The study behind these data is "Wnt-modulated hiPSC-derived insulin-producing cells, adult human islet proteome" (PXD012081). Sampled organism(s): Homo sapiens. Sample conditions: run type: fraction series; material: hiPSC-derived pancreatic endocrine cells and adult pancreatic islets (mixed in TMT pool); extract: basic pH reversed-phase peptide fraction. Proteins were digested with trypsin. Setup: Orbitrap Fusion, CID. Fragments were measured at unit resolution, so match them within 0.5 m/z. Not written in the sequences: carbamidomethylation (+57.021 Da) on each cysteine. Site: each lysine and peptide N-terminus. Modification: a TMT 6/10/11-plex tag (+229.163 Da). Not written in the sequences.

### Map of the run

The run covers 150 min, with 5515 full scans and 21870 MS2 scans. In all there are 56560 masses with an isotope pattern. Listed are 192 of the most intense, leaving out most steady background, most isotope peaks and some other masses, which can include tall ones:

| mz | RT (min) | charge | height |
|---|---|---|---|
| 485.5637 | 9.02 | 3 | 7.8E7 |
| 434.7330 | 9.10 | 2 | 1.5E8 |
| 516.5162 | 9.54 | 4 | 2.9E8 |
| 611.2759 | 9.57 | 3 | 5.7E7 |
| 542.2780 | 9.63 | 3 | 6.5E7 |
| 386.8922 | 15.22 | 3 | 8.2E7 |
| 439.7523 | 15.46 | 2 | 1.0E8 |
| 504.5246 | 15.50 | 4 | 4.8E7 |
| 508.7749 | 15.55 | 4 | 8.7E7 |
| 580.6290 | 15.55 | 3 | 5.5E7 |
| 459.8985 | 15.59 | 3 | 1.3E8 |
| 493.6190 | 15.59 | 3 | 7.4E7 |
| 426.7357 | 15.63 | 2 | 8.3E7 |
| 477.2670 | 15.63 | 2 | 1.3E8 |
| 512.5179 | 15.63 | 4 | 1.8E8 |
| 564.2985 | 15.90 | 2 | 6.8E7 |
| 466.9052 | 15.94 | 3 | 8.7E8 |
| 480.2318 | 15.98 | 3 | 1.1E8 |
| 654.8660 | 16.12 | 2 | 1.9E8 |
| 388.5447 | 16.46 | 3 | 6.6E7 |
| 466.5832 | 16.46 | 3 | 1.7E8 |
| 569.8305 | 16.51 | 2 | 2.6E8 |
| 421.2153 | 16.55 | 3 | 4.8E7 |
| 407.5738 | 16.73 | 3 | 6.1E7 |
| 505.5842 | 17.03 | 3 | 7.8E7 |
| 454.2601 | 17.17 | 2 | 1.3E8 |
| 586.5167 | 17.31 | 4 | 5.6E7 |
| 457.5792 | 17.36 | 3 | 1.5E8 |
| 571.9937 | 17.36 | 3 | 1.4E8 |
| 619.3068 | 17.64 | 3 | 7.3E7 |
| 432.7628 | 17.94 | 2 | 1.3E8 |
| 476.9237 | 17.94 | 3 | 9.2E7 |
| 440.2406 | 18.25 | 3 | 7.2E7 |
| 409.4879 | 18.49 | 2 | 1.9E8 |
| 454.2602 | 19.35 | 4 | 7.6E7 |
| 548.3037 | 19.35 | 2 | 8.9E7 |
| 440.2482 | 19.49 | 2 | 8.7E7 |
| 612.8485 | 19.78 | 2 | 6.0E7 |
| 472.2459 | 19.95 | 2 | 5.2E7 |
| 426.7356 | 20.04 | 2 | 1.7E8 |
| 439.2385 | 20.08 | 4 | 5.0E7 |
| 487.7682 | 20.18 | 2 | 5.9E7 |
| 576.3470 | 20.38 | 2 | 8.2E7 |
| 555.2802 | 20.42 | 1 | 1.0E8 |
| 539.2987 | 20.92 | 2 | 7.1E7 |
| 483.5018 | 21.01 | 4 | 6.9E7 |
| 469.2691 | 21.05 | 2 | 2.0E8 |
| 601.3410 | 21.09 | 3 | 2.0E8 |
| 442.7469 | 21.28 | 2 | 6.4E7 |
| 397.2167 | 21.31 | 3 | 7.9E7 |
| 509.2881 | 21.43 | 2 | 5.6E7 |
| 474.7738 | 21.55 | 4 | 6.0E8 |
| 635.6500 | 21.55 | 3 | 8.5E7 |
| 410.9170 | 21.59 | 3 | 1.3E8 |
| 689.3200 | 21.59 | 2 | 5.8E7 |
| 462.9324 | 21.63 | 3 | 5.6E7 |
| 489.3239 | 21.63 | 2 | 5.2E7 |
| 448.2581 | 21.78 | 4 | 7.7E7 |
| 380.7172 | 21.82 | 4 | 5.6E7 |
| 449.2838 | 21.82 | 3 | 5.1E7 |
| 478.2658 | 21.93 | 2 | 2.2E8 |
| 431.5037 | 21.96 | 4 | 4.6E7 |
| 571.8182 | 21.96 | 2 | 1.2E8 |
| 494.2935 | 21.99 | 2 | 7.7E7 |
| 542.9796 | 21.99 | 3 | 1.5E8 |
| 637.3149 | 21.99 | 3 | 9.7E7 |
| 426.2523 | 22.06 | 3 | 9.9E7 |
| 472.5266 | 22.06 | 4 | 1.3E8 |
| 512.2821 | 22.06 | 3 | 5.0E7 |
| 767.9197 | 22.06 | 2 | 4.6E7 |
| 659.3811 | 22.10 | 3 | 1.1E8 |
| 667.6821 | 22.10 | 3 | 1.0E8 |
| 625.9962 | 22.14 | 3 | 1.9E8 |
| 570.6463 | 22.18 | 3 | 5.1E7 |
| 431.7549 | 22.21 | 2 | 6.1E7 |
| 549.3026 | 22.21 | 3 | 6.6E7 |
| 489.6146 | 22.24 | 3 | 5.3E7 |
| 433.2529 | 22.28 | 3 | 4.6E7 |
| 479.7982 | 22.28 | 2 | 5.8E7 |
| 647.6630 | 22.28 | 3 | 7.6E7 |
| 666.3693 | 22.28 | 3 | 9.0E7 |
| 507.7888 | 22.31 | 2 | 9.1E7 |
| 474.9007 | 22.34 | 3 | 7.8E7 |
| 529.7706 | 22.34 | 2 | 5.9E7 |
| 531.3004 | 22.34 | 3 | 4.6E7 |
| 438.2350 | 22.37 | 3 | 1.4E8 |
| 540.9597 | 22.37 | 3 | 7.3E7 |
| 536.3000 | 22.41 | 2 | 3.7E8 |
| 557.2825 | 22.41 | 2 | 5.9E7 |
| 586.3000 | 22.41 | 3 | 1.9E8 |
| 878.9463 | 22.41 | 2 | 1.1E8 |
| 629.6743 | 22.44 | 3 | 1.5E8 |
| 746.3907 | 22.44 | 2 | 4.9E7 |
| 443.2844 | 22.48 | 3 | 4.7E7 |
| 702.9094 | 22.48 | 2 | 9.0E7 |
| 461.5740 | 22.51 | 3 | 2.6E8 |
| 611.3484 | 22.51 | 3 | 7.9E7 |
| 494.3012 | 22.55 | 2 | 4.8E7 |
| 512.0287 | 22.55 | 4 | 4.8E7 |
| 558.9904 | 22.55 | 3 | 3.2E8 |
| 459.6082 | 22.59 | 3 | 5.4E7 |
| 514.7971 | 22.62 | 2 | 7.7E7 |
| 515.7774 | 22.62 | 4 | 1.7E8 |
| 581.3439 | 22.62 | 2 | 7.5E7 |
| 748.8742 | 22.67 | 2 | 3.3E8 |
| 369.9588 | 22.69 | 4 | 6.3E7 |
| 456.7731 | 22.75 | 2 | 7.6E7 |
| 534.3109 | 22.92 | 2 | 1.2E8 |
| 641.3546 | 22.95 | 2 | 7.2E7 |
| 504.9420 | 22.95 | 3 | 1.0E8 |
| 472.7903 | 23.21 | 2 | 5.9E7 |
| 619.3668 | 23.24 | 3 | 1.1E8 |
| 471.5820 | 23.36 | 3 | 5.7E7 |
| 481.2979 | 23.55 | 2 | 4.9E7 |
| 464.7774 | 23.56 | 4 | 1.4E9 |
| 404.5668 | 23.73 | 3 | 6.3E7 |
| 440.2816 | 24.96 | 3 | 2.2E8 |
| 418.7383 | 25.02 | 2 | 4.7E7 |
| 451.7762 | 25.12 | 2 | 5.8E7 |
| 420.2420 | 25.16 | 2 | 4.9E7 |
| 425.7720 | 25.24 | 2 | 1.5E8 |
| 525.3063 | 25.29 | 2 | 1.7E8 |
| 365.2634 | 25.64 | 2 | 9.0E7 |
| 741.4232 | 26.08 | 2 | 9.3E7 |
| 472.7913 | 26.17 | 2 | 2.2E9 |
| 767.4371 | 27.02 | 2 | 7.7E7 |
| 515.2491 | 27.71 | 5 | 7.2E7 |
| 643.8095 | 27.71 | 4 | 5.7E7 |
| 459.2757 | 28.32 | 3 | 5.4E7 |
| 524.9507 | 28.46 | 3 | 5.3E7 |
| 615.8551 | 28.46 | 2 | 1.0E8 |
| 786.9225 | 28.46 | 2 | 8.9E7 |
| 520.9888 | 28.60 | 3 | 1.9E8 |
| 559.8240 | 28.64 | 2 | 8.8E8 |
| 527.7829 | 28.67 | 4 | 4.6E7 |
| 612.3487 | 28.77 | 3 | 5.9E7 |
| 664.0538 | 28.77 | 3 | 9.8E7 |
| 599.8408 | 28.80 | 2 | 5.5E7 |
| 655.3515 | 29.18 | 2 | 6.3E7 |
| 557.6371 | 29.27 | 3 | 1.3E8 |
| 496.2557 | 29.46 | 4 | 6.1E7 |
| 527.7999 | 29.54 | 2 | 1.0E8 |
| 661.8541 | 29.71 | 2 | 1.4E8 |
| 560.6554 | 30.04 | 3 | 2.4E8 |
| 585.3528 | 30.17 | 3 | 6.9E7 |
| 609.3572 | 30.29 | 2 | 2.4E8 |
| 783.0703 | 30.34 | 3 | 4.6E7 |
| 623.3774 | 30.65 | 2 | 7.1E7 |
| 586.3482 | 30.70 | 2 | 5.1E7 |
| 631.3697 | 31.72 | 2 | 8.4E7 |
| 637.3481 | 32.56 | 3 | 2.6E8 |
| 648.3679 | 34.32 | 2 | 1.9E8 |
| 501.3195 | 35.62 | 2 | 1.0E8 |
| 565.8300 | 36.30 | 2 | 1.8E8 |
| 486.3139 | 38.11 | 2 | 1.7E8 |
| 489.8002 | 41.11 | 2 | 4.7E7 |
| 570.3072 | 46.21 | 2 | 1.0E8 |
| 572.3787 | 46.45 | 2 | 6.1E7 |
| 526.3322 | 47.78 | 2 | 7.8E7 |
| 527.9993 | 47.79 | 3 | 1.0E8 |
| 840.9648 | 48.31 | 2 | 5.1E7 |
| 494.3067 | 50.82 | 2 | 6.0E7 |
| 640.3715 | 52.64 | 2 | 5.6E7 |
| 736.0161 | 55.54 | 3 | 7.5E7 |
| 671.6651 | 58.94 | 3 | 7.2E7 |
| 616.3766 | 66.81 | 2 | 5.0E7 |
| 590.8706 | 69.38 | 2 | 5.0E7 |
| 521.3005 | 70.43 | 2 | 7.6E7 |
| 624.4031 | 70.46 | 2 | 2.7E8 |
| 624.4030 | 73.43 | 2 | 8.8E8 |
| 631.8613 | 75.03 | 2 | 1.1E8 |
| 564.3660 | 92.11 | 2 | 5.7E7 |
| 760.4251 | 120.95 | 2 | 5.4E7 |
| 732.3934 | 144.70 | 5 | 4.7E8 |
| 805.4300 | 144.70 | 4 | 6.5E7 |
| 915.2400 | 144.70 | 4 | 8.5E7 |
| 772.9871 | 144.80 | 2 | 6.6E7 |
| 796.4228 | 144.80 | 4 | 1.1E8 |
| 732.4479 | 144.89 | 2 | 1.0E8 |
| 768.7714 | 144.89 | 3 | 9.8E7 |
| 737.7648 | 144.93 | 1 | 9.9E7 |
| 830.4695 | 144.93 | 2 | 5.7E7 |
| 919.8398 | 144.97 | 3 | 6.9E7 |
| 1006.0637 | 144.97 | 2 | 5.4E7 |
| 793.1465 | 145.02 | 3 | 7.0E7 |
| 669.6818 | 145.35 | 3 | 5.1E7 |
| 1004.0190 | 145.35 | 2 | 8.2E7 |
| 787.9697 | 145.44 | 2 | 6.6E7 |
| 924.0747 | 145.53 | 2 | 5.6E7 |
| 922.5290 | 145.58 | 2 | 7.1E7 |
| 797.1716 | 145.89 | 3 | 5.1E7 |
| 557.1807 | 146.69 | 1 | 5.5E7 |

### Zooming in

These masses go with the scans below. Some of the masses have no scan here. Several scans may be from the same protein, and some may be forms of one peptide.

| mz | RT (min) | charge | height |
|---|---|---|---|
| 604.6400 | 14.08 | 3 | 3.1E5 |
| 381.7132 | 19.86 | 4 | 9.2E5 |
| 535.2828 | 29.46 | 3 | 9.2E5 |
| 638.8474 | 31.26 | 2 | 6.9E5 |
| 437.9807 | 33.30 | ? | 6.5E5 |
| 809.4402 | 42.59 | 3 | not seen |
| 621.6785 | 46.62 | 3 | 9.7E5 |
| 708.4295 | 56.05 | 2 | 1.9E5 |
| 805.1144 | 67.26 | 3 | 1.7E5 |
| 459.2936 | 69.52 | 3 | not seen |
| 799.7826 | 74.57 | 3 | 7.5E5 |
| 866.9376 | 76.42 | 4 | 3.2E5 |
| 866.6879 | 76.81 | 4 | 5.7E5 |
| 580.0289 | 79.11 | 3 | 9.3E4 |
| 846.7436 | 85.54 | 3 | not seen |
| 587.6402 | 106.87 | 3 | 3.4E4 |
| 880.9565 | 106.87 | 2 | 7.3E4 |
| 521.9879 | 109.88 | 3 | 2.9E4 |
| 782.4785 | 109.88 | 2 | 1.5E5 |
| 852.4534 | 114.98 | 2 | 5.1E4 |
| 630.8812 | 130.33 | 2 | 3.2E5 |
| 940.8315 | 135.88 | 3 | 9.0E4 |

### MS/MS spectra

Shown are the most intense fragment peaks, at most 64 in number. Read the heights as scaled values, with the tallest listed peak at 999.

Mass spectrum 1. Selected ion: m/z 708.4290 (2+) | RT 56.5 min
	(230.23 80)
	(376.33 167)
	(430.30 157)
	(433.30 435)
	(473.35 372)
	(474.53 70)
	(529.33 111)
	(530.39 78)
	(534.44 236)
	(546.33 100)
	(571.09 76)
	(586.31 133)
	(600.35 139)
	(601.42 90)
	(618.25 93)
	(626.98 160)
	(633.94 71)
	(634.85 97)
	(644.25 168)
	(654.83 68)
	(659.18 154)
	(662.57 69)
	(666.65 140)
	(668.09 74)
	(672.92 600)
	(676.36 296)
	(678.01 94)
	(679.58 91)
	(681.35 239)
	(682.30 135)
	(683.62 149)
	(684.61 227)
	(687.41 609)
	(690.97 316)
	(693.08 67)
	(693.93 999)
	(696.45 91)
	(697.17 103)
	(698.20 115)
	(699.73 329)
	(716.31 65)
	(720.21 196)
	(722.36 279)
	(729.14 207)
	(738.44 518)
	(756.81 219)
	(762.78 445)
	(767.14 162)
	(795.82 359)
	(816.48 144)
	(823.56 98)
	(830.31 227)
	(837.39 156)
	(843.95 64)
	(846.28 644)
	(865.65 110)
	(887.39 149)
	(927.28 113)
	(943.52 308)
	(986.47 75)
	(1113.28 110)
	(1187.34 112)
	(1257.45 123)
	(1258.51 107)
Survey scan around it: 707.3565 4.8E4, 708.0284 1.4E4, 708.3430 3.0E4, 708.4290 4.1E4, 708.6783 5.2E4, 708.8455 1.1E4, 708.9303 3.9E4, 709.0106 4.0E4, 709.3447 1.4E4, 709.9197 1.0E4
Sequence: AEVATELPK, 0.99
Protein: Chromodomain-helicase-DNA-binding protein 1-like (CHD1L, Q86WJ1)
Peak assignments: 376.33 (y1), 473.35 (y2), 586.31 (y3), 816.48 (y5), 887.39 (y6), 986.47 (y7), 430.30 (b2), 529.33 (b3), 600.35 (b4), 830.31 (b6), 943.52 (b7), 699.73 (parent-H2O++), 474.53 (y2 13C)

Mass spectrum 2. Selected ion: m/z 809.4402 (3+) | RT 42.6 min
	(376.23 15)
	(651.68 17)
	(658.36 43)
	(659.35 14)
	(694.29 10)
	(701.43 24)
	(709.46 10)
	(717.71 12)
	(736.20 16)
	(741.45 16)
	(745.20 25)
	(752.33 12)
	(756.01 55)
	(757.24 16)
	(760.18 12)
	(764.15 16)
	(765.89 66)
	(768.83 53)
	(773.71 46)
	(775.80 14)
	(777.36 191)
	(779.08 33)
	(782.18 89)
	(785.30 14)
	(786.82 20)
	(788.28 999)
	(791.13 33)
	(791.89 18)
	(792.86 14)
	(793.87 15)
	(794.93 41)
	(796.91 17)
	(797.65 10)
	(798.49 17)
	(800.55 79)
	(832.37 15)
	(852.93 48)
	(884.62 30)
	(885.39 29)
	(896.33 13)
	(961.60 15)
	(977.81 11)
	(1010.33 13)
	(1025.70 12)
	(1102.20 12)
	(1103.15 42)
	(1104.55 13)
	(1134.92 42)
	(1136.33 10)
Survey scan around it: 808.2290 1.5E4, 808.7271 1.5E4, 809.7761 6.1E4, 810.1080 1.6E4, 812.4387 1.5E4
Sequence: LEADGTEKVEGSM[Oxidation]TQK, 0.90
Protein: Exocyst complex component 2 (EXOC2, Q96KP1)
Peak assignments: 658.36 (b4), 701.43 (b9++), 765.89 (b10++), 788.28 (a6), 659.35 (b4 13C)

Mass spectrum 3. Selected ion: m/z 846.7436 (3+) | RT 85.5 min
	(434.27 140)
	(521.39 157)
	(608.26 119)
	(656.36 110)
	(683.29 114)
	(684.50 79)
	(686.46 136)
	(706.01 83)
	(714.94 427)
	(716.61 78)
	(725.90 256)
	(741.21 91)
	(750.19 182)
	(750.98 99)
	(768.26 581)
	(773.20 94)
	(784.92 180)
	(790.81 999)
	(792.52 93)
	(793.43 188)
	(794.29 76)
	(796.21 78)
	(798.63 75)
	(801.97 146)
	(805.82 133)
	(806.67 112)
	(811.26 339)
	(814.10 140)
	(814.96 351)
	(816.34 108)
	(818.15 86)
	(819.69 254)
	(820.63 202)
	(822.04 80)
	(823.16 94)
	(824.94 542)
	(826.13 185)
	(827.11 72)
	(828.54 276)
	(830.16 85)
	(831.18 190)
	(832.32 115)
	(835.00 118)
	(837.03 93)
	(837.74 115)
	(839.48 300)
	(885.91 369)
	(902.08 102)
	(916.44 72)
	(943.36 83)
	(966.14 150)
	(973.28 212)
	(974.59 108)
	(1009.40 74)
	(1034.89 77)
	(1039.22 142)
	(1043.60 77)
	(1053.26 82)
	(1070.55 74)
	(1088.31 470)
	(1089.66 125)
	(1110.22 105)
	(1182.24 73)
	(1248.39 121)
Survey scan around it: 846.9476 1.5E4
Sequence: SLGQASEADPSGVASIACSSCVR, 0.99
Protein: Apoptosis regulatory protein Siva (SIVA1, O15304)
Peak assignments: 434.27 (y3), 521.39 (y4), 608.26 (y5), 768.26 (y6), 839.48 (y7), 1039.22 (y9), 725.90 (y14++), 686.46 (b5), 773.20 (b6), 973.28 (b8), 1088.31 (b9), 714.94 (b13++), 885.91 (b17++), 966.14 (b18++), 1009.40 (b19++), 1053.26 (b20++), 1070.55 (b9-H2O), 656.36 (b12-H2O++), 706.01 (b13-H2O++), 784.92 (b15-H2O++), 750.19 (y6-H2O or b14++)

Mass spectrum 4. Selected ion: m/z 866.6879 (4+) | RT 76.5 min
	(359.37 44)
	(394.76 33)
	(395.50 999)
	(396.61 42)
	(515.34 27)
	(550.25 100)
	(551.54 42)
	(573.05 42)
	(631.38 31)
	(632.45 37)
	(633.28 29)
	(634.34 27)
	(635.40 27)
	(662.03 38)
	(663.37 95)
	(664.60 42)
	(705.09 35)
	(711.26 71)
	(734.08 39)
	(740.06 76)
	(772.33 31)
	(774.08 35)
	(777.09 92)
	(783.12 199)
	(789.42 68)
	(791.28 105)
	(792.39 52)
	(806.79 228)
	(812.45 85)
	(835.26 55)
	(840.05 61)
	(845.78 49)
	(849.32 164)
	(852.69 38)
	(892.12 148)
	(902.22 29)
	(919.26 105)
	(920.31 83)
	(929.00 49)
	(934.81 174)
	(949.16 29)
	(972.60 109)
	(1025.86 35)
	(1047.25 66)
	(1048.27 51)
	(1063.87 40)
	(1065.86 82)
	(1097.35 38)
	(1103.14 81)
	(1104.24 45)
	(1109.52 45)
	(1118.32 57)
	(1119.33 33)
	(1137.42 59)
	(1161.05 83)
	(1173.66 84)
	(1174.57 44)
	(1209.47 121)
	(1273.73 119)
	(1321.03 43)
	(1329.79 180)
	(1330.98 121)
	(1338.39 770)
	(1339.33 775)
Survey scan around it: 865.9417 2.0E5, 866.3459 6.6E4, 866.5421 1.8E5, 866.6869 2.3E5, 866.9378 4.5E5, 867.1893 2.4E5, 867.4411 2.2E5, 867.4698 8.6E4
Sequence: KSDPEELREPQQSFSEAQQQLCNTR, 0.99
Protein: Golgin subfamily B member 1 (GOLGB1, Q14789)
Peak assignments: 550.25 (y4), 663.37 (y5), 791.28 (y6), 919.26 (y7), 1161.05 (y19++), 1338.39 (y22++), 789.42 (b3), 395.50 (b3++), 1065.86 (b14++), 1173.66 (b16++), 783.12 (b16+++), 1209.47 (b17++), 806.79 (b17+++), 892.12 (b19+++), 934.81 (b20+++), 849.32 (y14++ or b18+++), 792.39 (y6 13C)

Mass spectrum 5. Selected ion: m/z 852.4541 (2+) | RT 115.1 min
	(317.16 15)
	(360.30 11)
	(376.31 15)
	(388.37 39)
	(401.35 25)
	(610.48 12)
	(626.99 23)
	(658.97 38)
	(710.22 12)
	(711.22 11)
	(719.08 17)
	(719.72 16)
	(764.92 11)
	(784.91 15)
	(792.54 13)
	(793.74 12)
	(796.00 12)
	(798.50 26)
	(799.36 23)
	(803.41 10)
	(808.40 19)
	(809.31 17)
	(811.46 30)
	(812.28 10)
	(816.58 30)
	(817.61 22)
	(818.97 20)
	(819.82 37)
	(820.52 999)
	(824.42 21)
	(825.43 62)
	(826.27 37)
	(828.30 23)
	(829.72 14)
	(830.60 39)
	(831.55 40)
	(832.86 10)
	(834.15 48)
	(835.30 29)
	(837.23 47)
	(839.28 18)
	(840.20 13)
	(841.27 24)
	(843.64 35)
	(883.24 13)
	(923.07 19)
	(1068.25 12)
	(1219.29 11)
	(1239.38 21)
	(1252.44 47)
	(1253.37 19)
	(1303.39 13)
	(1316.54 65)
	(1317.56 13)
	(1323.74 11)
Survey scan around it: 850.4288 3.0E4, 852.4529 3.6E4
Sequence: SAPPPM[Oxidation]NFTDLLR, 0.90
Protein: Protein SPT2 homolog (SPTY2D1, Q68D10)
Peak assignments: 401.35 (y3), 1316.54 (y11), 658.97 (y11++), 388.37 (b2), 798.50 (a6), 843.64 (parent-H2O++), 1317.56 (y11 13C)

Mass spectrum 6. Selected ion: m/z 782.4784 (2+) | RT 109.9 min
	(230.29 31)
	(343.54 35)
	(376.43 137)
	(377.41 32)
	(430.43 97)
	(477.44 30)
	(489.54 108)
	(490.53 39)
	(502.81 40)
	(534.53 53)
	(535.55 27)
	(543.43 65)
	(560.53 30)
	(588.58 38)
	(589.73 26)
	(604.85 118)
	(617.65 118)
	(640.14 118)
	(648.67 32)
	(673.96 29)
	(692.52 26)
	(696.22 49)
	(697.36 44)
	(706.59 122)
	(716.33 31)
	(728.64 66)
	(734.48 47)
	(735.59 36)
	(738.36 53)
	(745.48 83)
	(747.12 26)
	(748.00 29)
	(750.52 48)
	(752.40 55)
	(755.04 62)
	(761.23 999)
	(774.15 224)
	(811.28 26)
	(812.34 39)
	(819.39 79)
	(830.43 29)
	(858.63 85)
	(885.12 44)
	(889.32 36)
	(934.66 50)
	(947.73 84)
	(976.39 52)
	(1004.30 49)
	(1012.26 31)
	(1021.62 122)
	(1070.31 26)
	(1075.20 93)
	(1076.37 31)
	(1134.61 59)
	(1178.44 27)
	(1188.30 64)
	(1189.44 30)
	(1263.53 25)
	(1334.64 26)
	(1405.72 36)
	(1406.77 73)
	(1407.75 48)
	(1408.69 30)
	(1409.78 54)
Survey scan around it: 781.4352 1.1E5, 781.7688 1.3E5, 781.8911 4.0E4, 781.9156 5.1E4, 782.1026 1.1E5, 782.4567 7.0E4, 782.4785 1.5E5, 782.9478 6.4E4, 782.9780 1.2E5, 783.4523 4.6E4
Sequence: AEIYLQGALK, 0.99
Protein: Trafficking protein particle complex subunit 10 (TRAPPC10, P48553)
Peak assignments: 376.43 (y1), 489.54 (y2), 560.53 (y3), 617.65 (y4), 745.48 (y5), 858.63 (y6), 1021.62 (y7), 430.43 (b2), 706.59 (b4), 819.39 (b5), 947.73 (b6), 728.64 (y5-NH3), 377.41 (y1 13C), 490.53 (y2 13C)

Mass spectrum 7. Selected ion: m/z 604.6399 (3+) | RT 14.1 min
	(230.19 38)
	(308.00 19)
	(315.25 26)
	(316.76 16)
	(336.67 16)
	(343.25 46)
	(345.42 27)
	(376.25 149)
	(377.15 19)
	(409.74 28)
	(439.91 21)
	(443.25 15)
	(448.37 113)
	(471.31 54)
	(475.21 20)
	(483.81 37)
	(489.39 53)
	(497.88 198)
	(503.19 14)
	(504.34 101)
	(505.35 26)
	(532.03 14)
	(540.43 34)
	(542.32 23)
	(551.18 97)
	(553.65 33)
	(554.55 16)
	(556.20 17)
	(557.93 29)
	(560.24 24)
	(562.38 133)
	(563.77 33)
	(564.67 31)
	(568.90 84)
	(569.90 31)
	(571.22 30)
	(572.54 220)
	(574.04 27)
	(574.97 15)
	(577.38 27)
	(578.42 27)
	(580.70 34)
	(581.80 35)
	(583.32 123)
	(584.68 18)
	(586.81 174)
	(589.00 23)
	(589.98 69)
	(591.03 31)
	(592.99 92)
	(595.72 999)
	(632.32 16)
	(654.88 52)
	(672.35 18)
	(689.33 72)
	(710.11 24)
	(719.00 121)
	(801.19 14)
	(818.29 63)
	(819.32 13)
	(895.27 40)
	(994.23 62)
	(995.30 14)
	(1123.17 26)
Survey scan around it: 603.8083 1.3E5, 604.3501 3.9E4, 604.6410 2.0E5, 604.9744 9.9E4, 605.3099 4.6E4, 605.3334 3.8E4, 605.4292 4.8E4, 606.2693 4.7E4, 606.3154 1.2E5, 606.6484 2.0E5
Sequence: EM[Oxidation]M[Oxidation]NQVEGQQK, 0.99
Protein: Oxysterol-binding protein-related protein 10 (OSBPL10, Q9BXB5)
Peak assignments: 376.25 (y1), 504.34 (y2), 689.33 (y4), 818.29 (y5), 409.74 (y5++), 895.27 (b5), 448.37 (b5++), 994.23 (b6), 497.88 (b6++), 562.38 (b7++), 654.88 (b9++), 719.00 (b10++ or y10-NH3++), 377.15 (y1 13C), 505.35 (y2 13C), 819.32 (y5 13C), 995.30 (b6 13C)

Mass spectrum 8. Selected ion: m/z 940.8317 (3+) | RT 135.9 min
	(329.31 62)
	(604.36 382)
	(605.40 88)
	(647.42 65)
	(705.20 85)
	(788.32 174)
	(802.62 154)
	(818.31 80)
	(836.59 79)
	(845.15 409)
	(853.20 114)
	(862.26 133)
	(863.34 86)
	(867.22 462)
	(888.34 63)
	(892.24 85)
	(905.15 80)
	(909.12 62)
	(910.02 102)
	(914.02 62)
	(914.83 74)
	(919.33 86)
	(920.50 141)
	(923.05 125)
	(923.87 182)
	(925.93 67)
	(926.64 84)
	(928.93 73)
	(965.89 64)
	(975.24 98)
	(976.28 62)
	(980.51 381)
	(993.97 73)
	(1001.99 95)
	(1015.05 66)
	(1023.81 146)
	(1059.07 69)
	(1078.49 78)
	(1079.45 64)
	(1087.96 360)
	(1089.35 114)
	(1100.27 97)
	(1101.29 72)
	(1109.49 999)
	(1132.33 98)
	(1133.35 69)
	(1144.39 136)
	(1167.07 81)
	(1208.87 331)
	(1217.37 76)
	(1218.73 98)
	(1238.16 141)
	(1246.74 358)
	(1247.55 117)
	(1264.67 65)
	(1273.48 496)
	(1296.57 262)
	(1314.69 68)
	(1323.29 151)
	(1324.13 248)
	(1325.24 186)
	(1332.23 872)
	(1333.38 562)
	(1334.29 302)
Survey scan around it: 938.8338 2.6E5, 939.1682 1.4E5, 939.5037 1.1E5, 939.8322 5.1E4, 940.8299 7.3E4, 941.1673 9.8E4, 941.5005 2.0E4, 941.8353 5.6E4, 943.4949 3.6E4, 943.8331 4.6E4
Sequence: VCDTLQGENKELLSQLEETR, 0.99
Protein: Golgin subfamily B member 1 (GOLGB1, Q14789)
Peak assignments: 647.42 (y5), 862.26 (y7), 788.32 (y11++), 845.15 (y12++), 1001.99 (y15++), 1109.49 (y17++), 1167.07 (y18++), 329.31 (b1), 604.36 (b3), 705.20 (b4), 818.31 (b5), 802.62 (b10++), 867.22 (b11++), 923.87 (b12++), 980.51 (b13++), 1023.81 (b14++), 1087.96 (b15++), 1144.39 (b16++), 1208.87 (b17++), 1273.48 (b18++), 1324.13 (b19++), 1100.27 (y17-H2O++), 1314.69 (b19-H2O++), 1218.73 (a9), 1246.74 (b9 or y19++), 605.40 (b3 13C), 863.34 (y7 13C)

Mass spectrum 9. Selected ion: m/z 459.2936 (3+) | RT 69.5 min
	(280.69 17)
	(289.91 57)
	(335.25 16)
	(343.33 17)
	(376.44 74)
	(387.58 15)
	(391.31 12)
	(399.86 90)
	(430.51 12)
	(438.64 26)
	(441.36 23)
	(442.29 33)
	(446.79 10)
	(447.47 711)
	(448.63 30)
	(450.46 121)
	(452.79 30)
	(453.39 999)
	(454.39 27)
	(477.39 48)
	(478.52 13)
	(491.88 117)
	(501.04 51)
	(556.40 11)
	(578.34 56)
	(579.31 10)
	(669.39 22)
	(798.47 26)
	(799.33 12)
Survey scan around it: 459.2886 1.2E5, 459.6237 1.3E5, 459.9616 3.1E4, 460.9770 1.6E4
Sequence: LVNLETTK, 0.90
Protein: Protein disulfide-isomerase A2 (PDIA2, Q13087)
Peak assignments: 477.39 (y2), 578.34 (y3), 289.91 (y3++), 442.29 (b2), 556.40 (b3), 669.39 (b4), 798.47 (b5), 399.86 (b5++), 450.46 (b6++), 501.04 (b7++), 441.36 (b6-H2O++), 491.88 (b7-H2O++), 453.39 (parent-H2O+++), 478.52 (y2 13C), 579.31 (y3 13C), 799.33 (b5 13C)

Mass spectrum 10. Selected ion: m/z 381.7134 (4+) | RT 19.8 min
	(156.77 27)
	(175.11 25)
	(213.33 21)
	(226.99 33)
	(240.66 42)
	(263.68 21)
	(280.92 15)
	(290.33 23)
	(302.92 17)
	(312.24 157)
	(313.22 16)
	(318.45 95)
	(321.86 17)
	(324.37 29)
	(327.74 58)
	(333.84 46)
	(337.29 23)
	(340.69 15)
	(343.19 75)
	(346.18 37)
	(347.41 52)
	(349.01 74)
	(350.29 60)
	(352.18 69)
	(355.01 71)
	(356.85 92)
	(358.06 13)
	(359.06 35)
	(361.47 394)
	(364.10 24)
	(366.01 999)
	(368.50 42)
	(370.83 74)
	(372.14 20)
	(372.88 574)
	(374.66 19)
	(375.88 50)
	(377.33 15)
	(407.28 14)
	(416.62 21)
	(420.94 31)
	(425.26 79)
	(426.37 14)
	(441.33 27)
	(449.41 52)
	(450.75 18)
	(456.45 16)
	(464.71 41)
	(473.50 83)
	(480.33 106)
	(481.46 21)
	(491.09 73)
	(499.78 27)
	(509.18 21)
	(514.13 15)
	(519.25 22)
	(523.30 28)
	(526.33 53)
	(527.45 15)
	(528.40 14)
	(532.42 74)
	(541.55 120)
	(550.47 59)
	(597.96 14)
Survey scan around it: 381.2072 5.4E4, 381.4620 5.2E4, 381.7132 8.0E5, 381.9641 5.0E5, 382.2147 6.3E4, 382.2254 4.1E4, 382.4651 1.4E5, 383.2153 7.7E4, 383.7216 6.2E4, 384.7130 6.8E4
Sequence: LHVNM[Oxidation]GTTLHR, 0.99
Protein: Protein virilizer homolog (VIRMA, Q69YN4)
Peak assignments: 175.11 (y1), 312.24 (y2), 425.26 (y3), 526.33 (y4), 473.50 (y8++), 480.33 (b2), 541.55 (b8-H2O++), 426.37 (y3 13C), 481.46 (b2 13C), 527.45 (y4 13C)

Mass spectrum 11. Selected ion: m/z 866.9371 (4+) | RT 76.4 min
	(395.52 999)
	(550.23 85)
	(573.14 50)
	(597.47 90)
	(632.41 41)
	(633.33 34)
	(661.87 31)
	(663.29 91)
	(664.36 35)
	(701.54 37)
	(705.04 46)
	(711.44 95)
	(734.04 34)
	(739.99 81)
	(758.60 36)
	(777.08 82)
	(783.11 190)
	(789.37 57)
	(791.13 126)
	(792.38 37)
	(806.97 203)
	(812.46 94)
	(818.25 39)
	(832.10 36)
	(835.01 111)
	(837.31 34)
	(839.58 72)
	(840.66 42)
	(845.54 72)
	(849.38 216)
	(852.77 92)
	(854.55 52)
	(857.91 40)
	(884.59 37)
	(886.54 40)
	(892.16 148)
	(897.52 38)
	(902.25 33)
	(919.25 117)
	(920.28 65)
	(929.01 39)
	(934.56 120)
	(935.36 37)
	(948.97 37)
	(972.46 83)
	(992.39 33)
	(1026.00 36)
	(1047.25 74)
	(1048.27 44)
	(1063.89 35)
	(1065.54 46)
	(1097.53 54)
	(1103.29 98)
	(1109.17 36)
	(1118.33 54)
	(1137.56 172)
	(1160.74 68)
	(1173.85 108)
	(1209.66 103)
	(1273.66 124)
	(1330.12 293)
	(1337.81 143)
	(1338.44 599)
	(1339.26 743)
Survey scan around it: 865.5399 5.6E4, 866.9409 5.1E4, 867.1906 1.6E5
Sequence: KSDPEELREPQQSFSEAQQQLCNTR isolated at M+1, 0.65 or KSDPEELREPQQ[Deamidated]SFSEAQQQLCNTR, 0.10
Protein: Golgin subfamily B member 1 (GOLGB1, Q14789), if the peptide is right
Peak assignments, taking the likeliest candidate: 550.23 (y4), 663.29 (y5), 791.13 (y6), 919.25 (y7), 1118.33 (y9), 1026.00 (y17++), 1160.74 (y19++), 1338.44 (y22++), 789.37 (b3), 395.52 (b3++), 886.54 (b4), 884.59 (b11++), 1065.54 (b14++), 1109.17 (b15++), 739.99 (b15+++), 1173.85 (b16++), 934.56 (b20+++), 972.46 (b21+++), 849.38 (y14++ or b18+++), 664.36 (y5 13C), 920.28 (y7 13C)

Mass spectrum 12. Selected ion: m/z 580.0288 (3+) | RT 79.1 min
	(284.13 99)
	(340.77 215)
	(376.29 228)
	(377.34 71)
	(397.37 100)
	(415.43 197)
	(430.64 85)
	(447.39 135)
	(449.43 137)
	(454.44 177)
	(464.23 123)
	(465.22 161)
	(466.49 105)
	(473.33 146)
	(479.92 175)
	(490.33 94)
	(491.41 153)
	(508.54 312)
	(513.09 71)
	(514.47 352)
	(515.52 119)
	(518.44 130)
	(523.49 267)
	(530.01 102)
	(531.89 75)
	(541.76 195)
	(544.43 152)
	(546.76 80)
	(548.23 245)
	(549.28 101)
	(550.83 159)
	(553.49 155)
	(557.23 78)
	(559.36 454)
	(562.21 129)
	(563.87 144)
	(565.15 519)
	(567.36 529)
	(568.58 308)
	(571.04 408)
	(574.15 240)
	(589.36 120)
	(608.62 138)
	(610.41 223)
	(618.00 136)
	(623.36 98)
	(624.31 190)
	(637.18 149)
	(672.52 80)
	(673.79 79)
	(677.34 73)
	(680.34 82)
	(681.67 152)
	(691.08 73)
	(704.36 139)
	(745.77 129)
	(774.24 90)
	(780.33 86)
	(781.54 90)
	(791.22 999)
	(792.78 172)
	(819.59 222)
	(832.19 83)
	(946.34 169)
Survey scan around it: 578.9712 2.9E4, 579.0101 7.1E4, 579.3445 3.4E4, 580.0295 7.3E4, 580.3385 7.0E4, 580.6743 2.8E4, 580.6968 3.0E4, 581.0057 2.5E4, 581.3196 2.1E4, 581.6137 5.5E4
Sequence: KLEEGISFK, 0.99
Protein: Tigger transposable element-derived protein 2 (TIGD2, Q4W5G0)
Peak assignments: 376.29 (y1), 523.49 (y2), 610.41 (y3), 415.43 (b3++), 479.92 (b4++), 508.54 (b5++), 565.15 (b6++), 608.62 (b7++), 559.36 (a1), 672.52 (a2), 377.34 (y1 13C)

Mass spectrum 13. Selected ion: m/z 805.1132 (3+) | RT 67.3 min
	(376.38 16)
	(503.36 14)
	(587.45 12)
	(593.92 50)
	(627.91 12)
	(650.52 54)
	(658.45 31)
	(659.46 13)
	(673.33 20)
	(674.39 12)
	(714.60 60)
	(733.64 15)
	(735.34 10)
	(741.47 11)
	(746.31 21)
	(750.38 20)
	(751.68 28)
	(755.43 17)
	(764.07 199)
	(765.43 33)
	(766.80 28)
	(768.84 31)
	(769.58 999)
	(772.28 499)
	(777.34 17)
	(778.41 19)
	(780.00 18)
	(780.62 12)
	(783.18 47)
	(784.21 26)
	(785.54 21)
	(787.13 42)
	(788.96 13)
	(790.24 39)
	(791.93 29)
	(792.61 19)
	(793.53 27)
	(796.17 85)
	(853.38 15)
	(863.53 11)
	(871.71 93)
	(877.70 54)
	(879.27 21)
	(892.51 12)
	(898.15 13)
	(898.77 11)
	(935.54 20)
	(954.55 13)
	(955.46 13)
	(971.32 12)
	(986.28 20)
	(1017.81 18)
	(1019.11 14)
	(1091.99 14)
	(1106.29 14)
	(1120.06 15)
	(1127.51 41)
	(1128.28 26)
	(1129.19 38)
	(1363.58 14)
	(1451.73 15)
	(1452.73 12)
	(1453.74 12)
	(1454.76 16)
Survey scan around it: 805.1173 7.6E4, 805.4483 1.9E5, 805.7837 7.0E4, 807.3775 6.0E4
Sequence: KPVSTTNLQDP[Oxidation]GVLGCPR, 0.45 or KPVSTTNLQDPGVLGCP[Oxidation]R, 0.05
Protein: Nuclear pore complex protein Nup205 (NUP205, Q92621), if the peptide is right
Peak assignments, taking the likeliest candidate: 871.71 (y8), 593.92 (b7++), 650.52 (b8++), 714.60 (b9++), 765.43 (b3-H2O), 772.28 (y14++ or b10++)

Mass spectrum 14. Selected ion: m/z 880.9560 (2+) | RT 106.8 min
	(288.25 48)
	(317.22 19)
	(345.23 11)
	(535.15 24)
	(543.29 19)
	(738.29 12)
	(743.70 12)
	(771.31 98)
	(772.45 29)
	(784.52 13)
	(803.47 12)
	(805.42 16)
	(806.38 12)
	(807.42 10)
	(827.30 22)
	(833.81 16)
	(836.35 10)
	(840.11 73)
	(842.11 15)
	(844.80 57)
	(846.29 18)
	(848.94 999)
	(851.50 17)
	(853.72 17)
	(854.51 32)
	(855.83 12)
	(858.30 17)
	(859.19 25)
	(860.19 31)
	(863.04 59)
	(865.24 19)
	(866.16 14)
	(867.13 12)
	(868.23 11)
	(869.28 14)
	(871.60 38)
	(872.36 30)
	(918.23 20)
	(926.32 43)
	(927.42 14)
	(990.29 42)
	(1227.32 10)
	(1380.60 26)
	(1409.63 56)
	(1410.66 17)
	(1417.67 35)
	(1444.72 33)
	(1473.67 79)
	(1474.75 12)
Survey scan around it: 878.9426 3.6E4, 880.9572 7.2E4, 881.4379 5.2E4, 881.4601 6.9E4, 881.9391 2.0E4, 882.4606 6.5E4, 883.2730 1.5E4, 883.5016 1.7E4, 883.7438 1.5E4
Sequence: SPELDAM[Oxidation]AALNDIR, 0.90
Protein: N-chimaerin (CHN1, P15882)
Peak assignments: 288.25 (y2), 1444.72 (y13), 771.31 (b5), 1473.67 (b12), 1474.75 (b12 13C)

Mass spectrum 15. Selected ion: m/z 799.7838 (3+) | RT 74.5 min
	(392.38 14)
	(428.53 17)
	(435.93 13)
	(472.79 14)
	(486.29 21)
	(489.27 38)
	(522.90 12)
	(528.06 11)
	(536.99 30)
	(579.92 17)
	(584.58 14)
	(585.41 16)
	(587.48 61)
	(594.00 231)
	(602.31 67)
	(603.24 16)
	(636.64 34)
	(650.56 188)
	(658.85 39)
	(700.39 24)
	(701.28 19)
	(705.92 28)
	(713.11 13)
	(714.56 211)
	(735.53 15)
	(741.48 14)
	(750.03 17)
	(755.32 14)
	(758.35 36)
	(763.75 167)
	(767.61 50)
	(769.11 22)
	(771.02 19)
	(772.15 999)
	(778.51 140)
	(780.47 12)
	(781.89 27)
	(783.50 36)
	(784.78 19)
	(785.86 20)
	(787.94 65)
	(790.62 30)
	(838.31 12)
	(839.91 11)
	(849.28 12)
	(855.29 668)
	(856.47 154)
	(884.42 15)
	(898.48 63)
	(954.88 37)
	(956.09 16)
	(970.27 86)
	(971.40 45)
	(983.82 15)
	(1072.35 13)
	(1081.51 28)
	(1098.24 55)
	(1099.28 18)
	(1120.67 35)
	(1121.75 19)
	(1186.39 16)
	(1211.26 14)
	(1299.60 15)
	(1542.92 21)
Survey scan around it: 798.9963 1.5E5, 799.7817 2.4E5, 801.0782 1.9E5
Sequence: KPVSTTNLQDPGVLGCPR, 0.99
Protein: Nuclear pore complex protein Nup205 (NUP205, Q92621)
Peak assignments: 489.27 (y4), 602.31 (y5), 758.35 (y7), 855.29 (y8), 970.27 (y9), 587.48 (b1), 783.50 (b3), 536.99 (b6++), 594.00 (b7++), 650.56 (b8++), 714.56 (b9++), 1542.92 (b10), 772.15 (b10++), 898.48 (b13++), 954.88 (b14++), 1081.51 (y10-NH3), 603.24 (y5 13C), 856.47 (y8 13C)

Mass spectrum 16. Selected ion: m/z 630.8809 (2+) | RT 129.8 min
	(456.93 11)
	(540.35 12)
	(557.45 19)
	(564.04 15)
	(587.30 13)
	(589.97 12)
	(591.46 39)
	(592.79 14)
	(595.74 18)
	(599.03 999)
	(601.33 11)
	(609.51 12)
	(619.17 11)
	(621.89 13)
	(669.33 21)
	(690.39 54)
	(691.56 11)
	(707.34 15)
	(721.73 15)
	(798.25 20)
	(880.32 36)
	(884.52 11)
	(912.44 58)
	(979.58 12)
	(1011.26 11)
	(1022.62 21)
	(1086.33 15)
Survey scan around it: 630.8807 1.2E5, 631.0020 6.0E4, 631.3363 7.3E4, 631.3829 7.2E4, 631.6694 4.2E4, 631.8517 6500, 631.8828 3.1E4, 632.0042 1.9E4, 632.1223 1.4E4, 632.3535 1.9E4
Sequence: M[Oxidation]LALALLDR, 0.90
Protein: Nuclear pore complex protein Nup205 (NUP205, Q92621)
Peak assignments: none

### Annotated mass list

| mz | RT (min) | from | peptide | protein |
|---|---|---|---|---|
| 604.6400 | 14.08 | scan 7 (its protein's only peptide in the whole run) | EM[Oxidation]M[Oxidation]NQVEGQQK | OSBPL10 (rests on one peptide) |
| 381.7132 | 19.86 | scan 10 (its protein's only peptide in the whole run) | LHVNM[Oxidation]GTTLHR | VIRMA (rests on one peptide) |
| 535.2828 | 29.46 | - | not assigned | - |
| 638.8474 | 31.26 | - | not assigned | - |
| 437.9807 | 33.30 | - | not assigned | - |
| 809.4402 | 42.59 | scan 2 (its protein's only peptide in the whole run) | LEADGTEKVEGSM[Oxidation]TQK | EXOC2 (rests on one peptide) |
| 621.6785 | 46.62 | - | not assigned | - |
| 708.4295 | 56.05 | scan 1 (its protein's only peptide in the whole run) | AEVATELPK | CHD1L (rests on one peptide) |
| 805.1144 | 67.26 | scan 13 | KPVSTTNLQDP[Oxidation]GVLGCPR (only a guess) | NUP205, if the peptide is right |
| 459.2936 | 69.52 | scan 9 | LVNLETTK | PDIA2 |
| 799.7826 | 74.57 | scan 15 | KPVSTTNLQDPGVLGCPR | NUP205 |
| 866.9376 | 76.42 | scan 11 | KSDPEELREPQQSFSEAQQQLCNTR isolated at M+1 (uncertain) | GOLGB1, if the peptide is right |
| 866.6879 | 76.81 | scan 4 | KSDPEELREPQQSFSEAQQQLCNTR | GOLGB1 |
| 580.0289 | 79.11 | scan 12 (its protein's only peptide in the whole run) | KLEEGISFK | TIGD2 (rests on one peptide) |
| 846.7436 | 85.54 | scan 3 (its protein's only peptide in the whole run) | SLGQASEADPSGVASIACSSCVR | SIVA1 (rests on one peptide) |
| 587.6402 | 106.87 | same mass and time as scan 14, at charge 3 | SPELDAM[Oxidation]AALNDIR | CHN1 |
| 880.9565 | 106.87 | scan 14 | SPELDAM[Oxidation]AALNDIR | CHN1 |
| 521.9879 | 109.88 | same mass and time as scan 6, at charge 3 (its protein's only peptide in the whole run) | AEIYLQGALK | TRAPPC10 (rests on one peptide) |
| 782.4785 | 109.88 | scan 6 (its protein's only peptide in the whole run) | AEIYLQGALK | TRAPPC10 (rests on one peptide) |
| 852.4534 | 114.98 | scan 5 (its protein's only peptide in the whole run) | SAPPPM[Oxidation]NFTDLLR | SPTY2D1 (rests on one peptide) |
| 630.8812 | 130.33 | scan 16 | M[Oxidation]LALALLDR | NUP205 |
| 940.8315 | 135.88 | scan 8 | VCDTLQGENKELLSQLEETR | GOLGB1 |

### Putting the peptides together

- Scans 4 and 8: 2 peptides of Golgin subfamily B member 1 (GOLGB1, Q14789). These scans cover residues 2278-2297 and 3123-3147 of its 3259 residues. Scan 11 may belong here too.
- Scans 15 and 16: 2 peptides of Nuclear pore complex protein Nup205 (NUP205, Q92621). These scans cover residues 1013-1030 and 1494-1502 of its 2012 residues. Scan 13 may belong here too.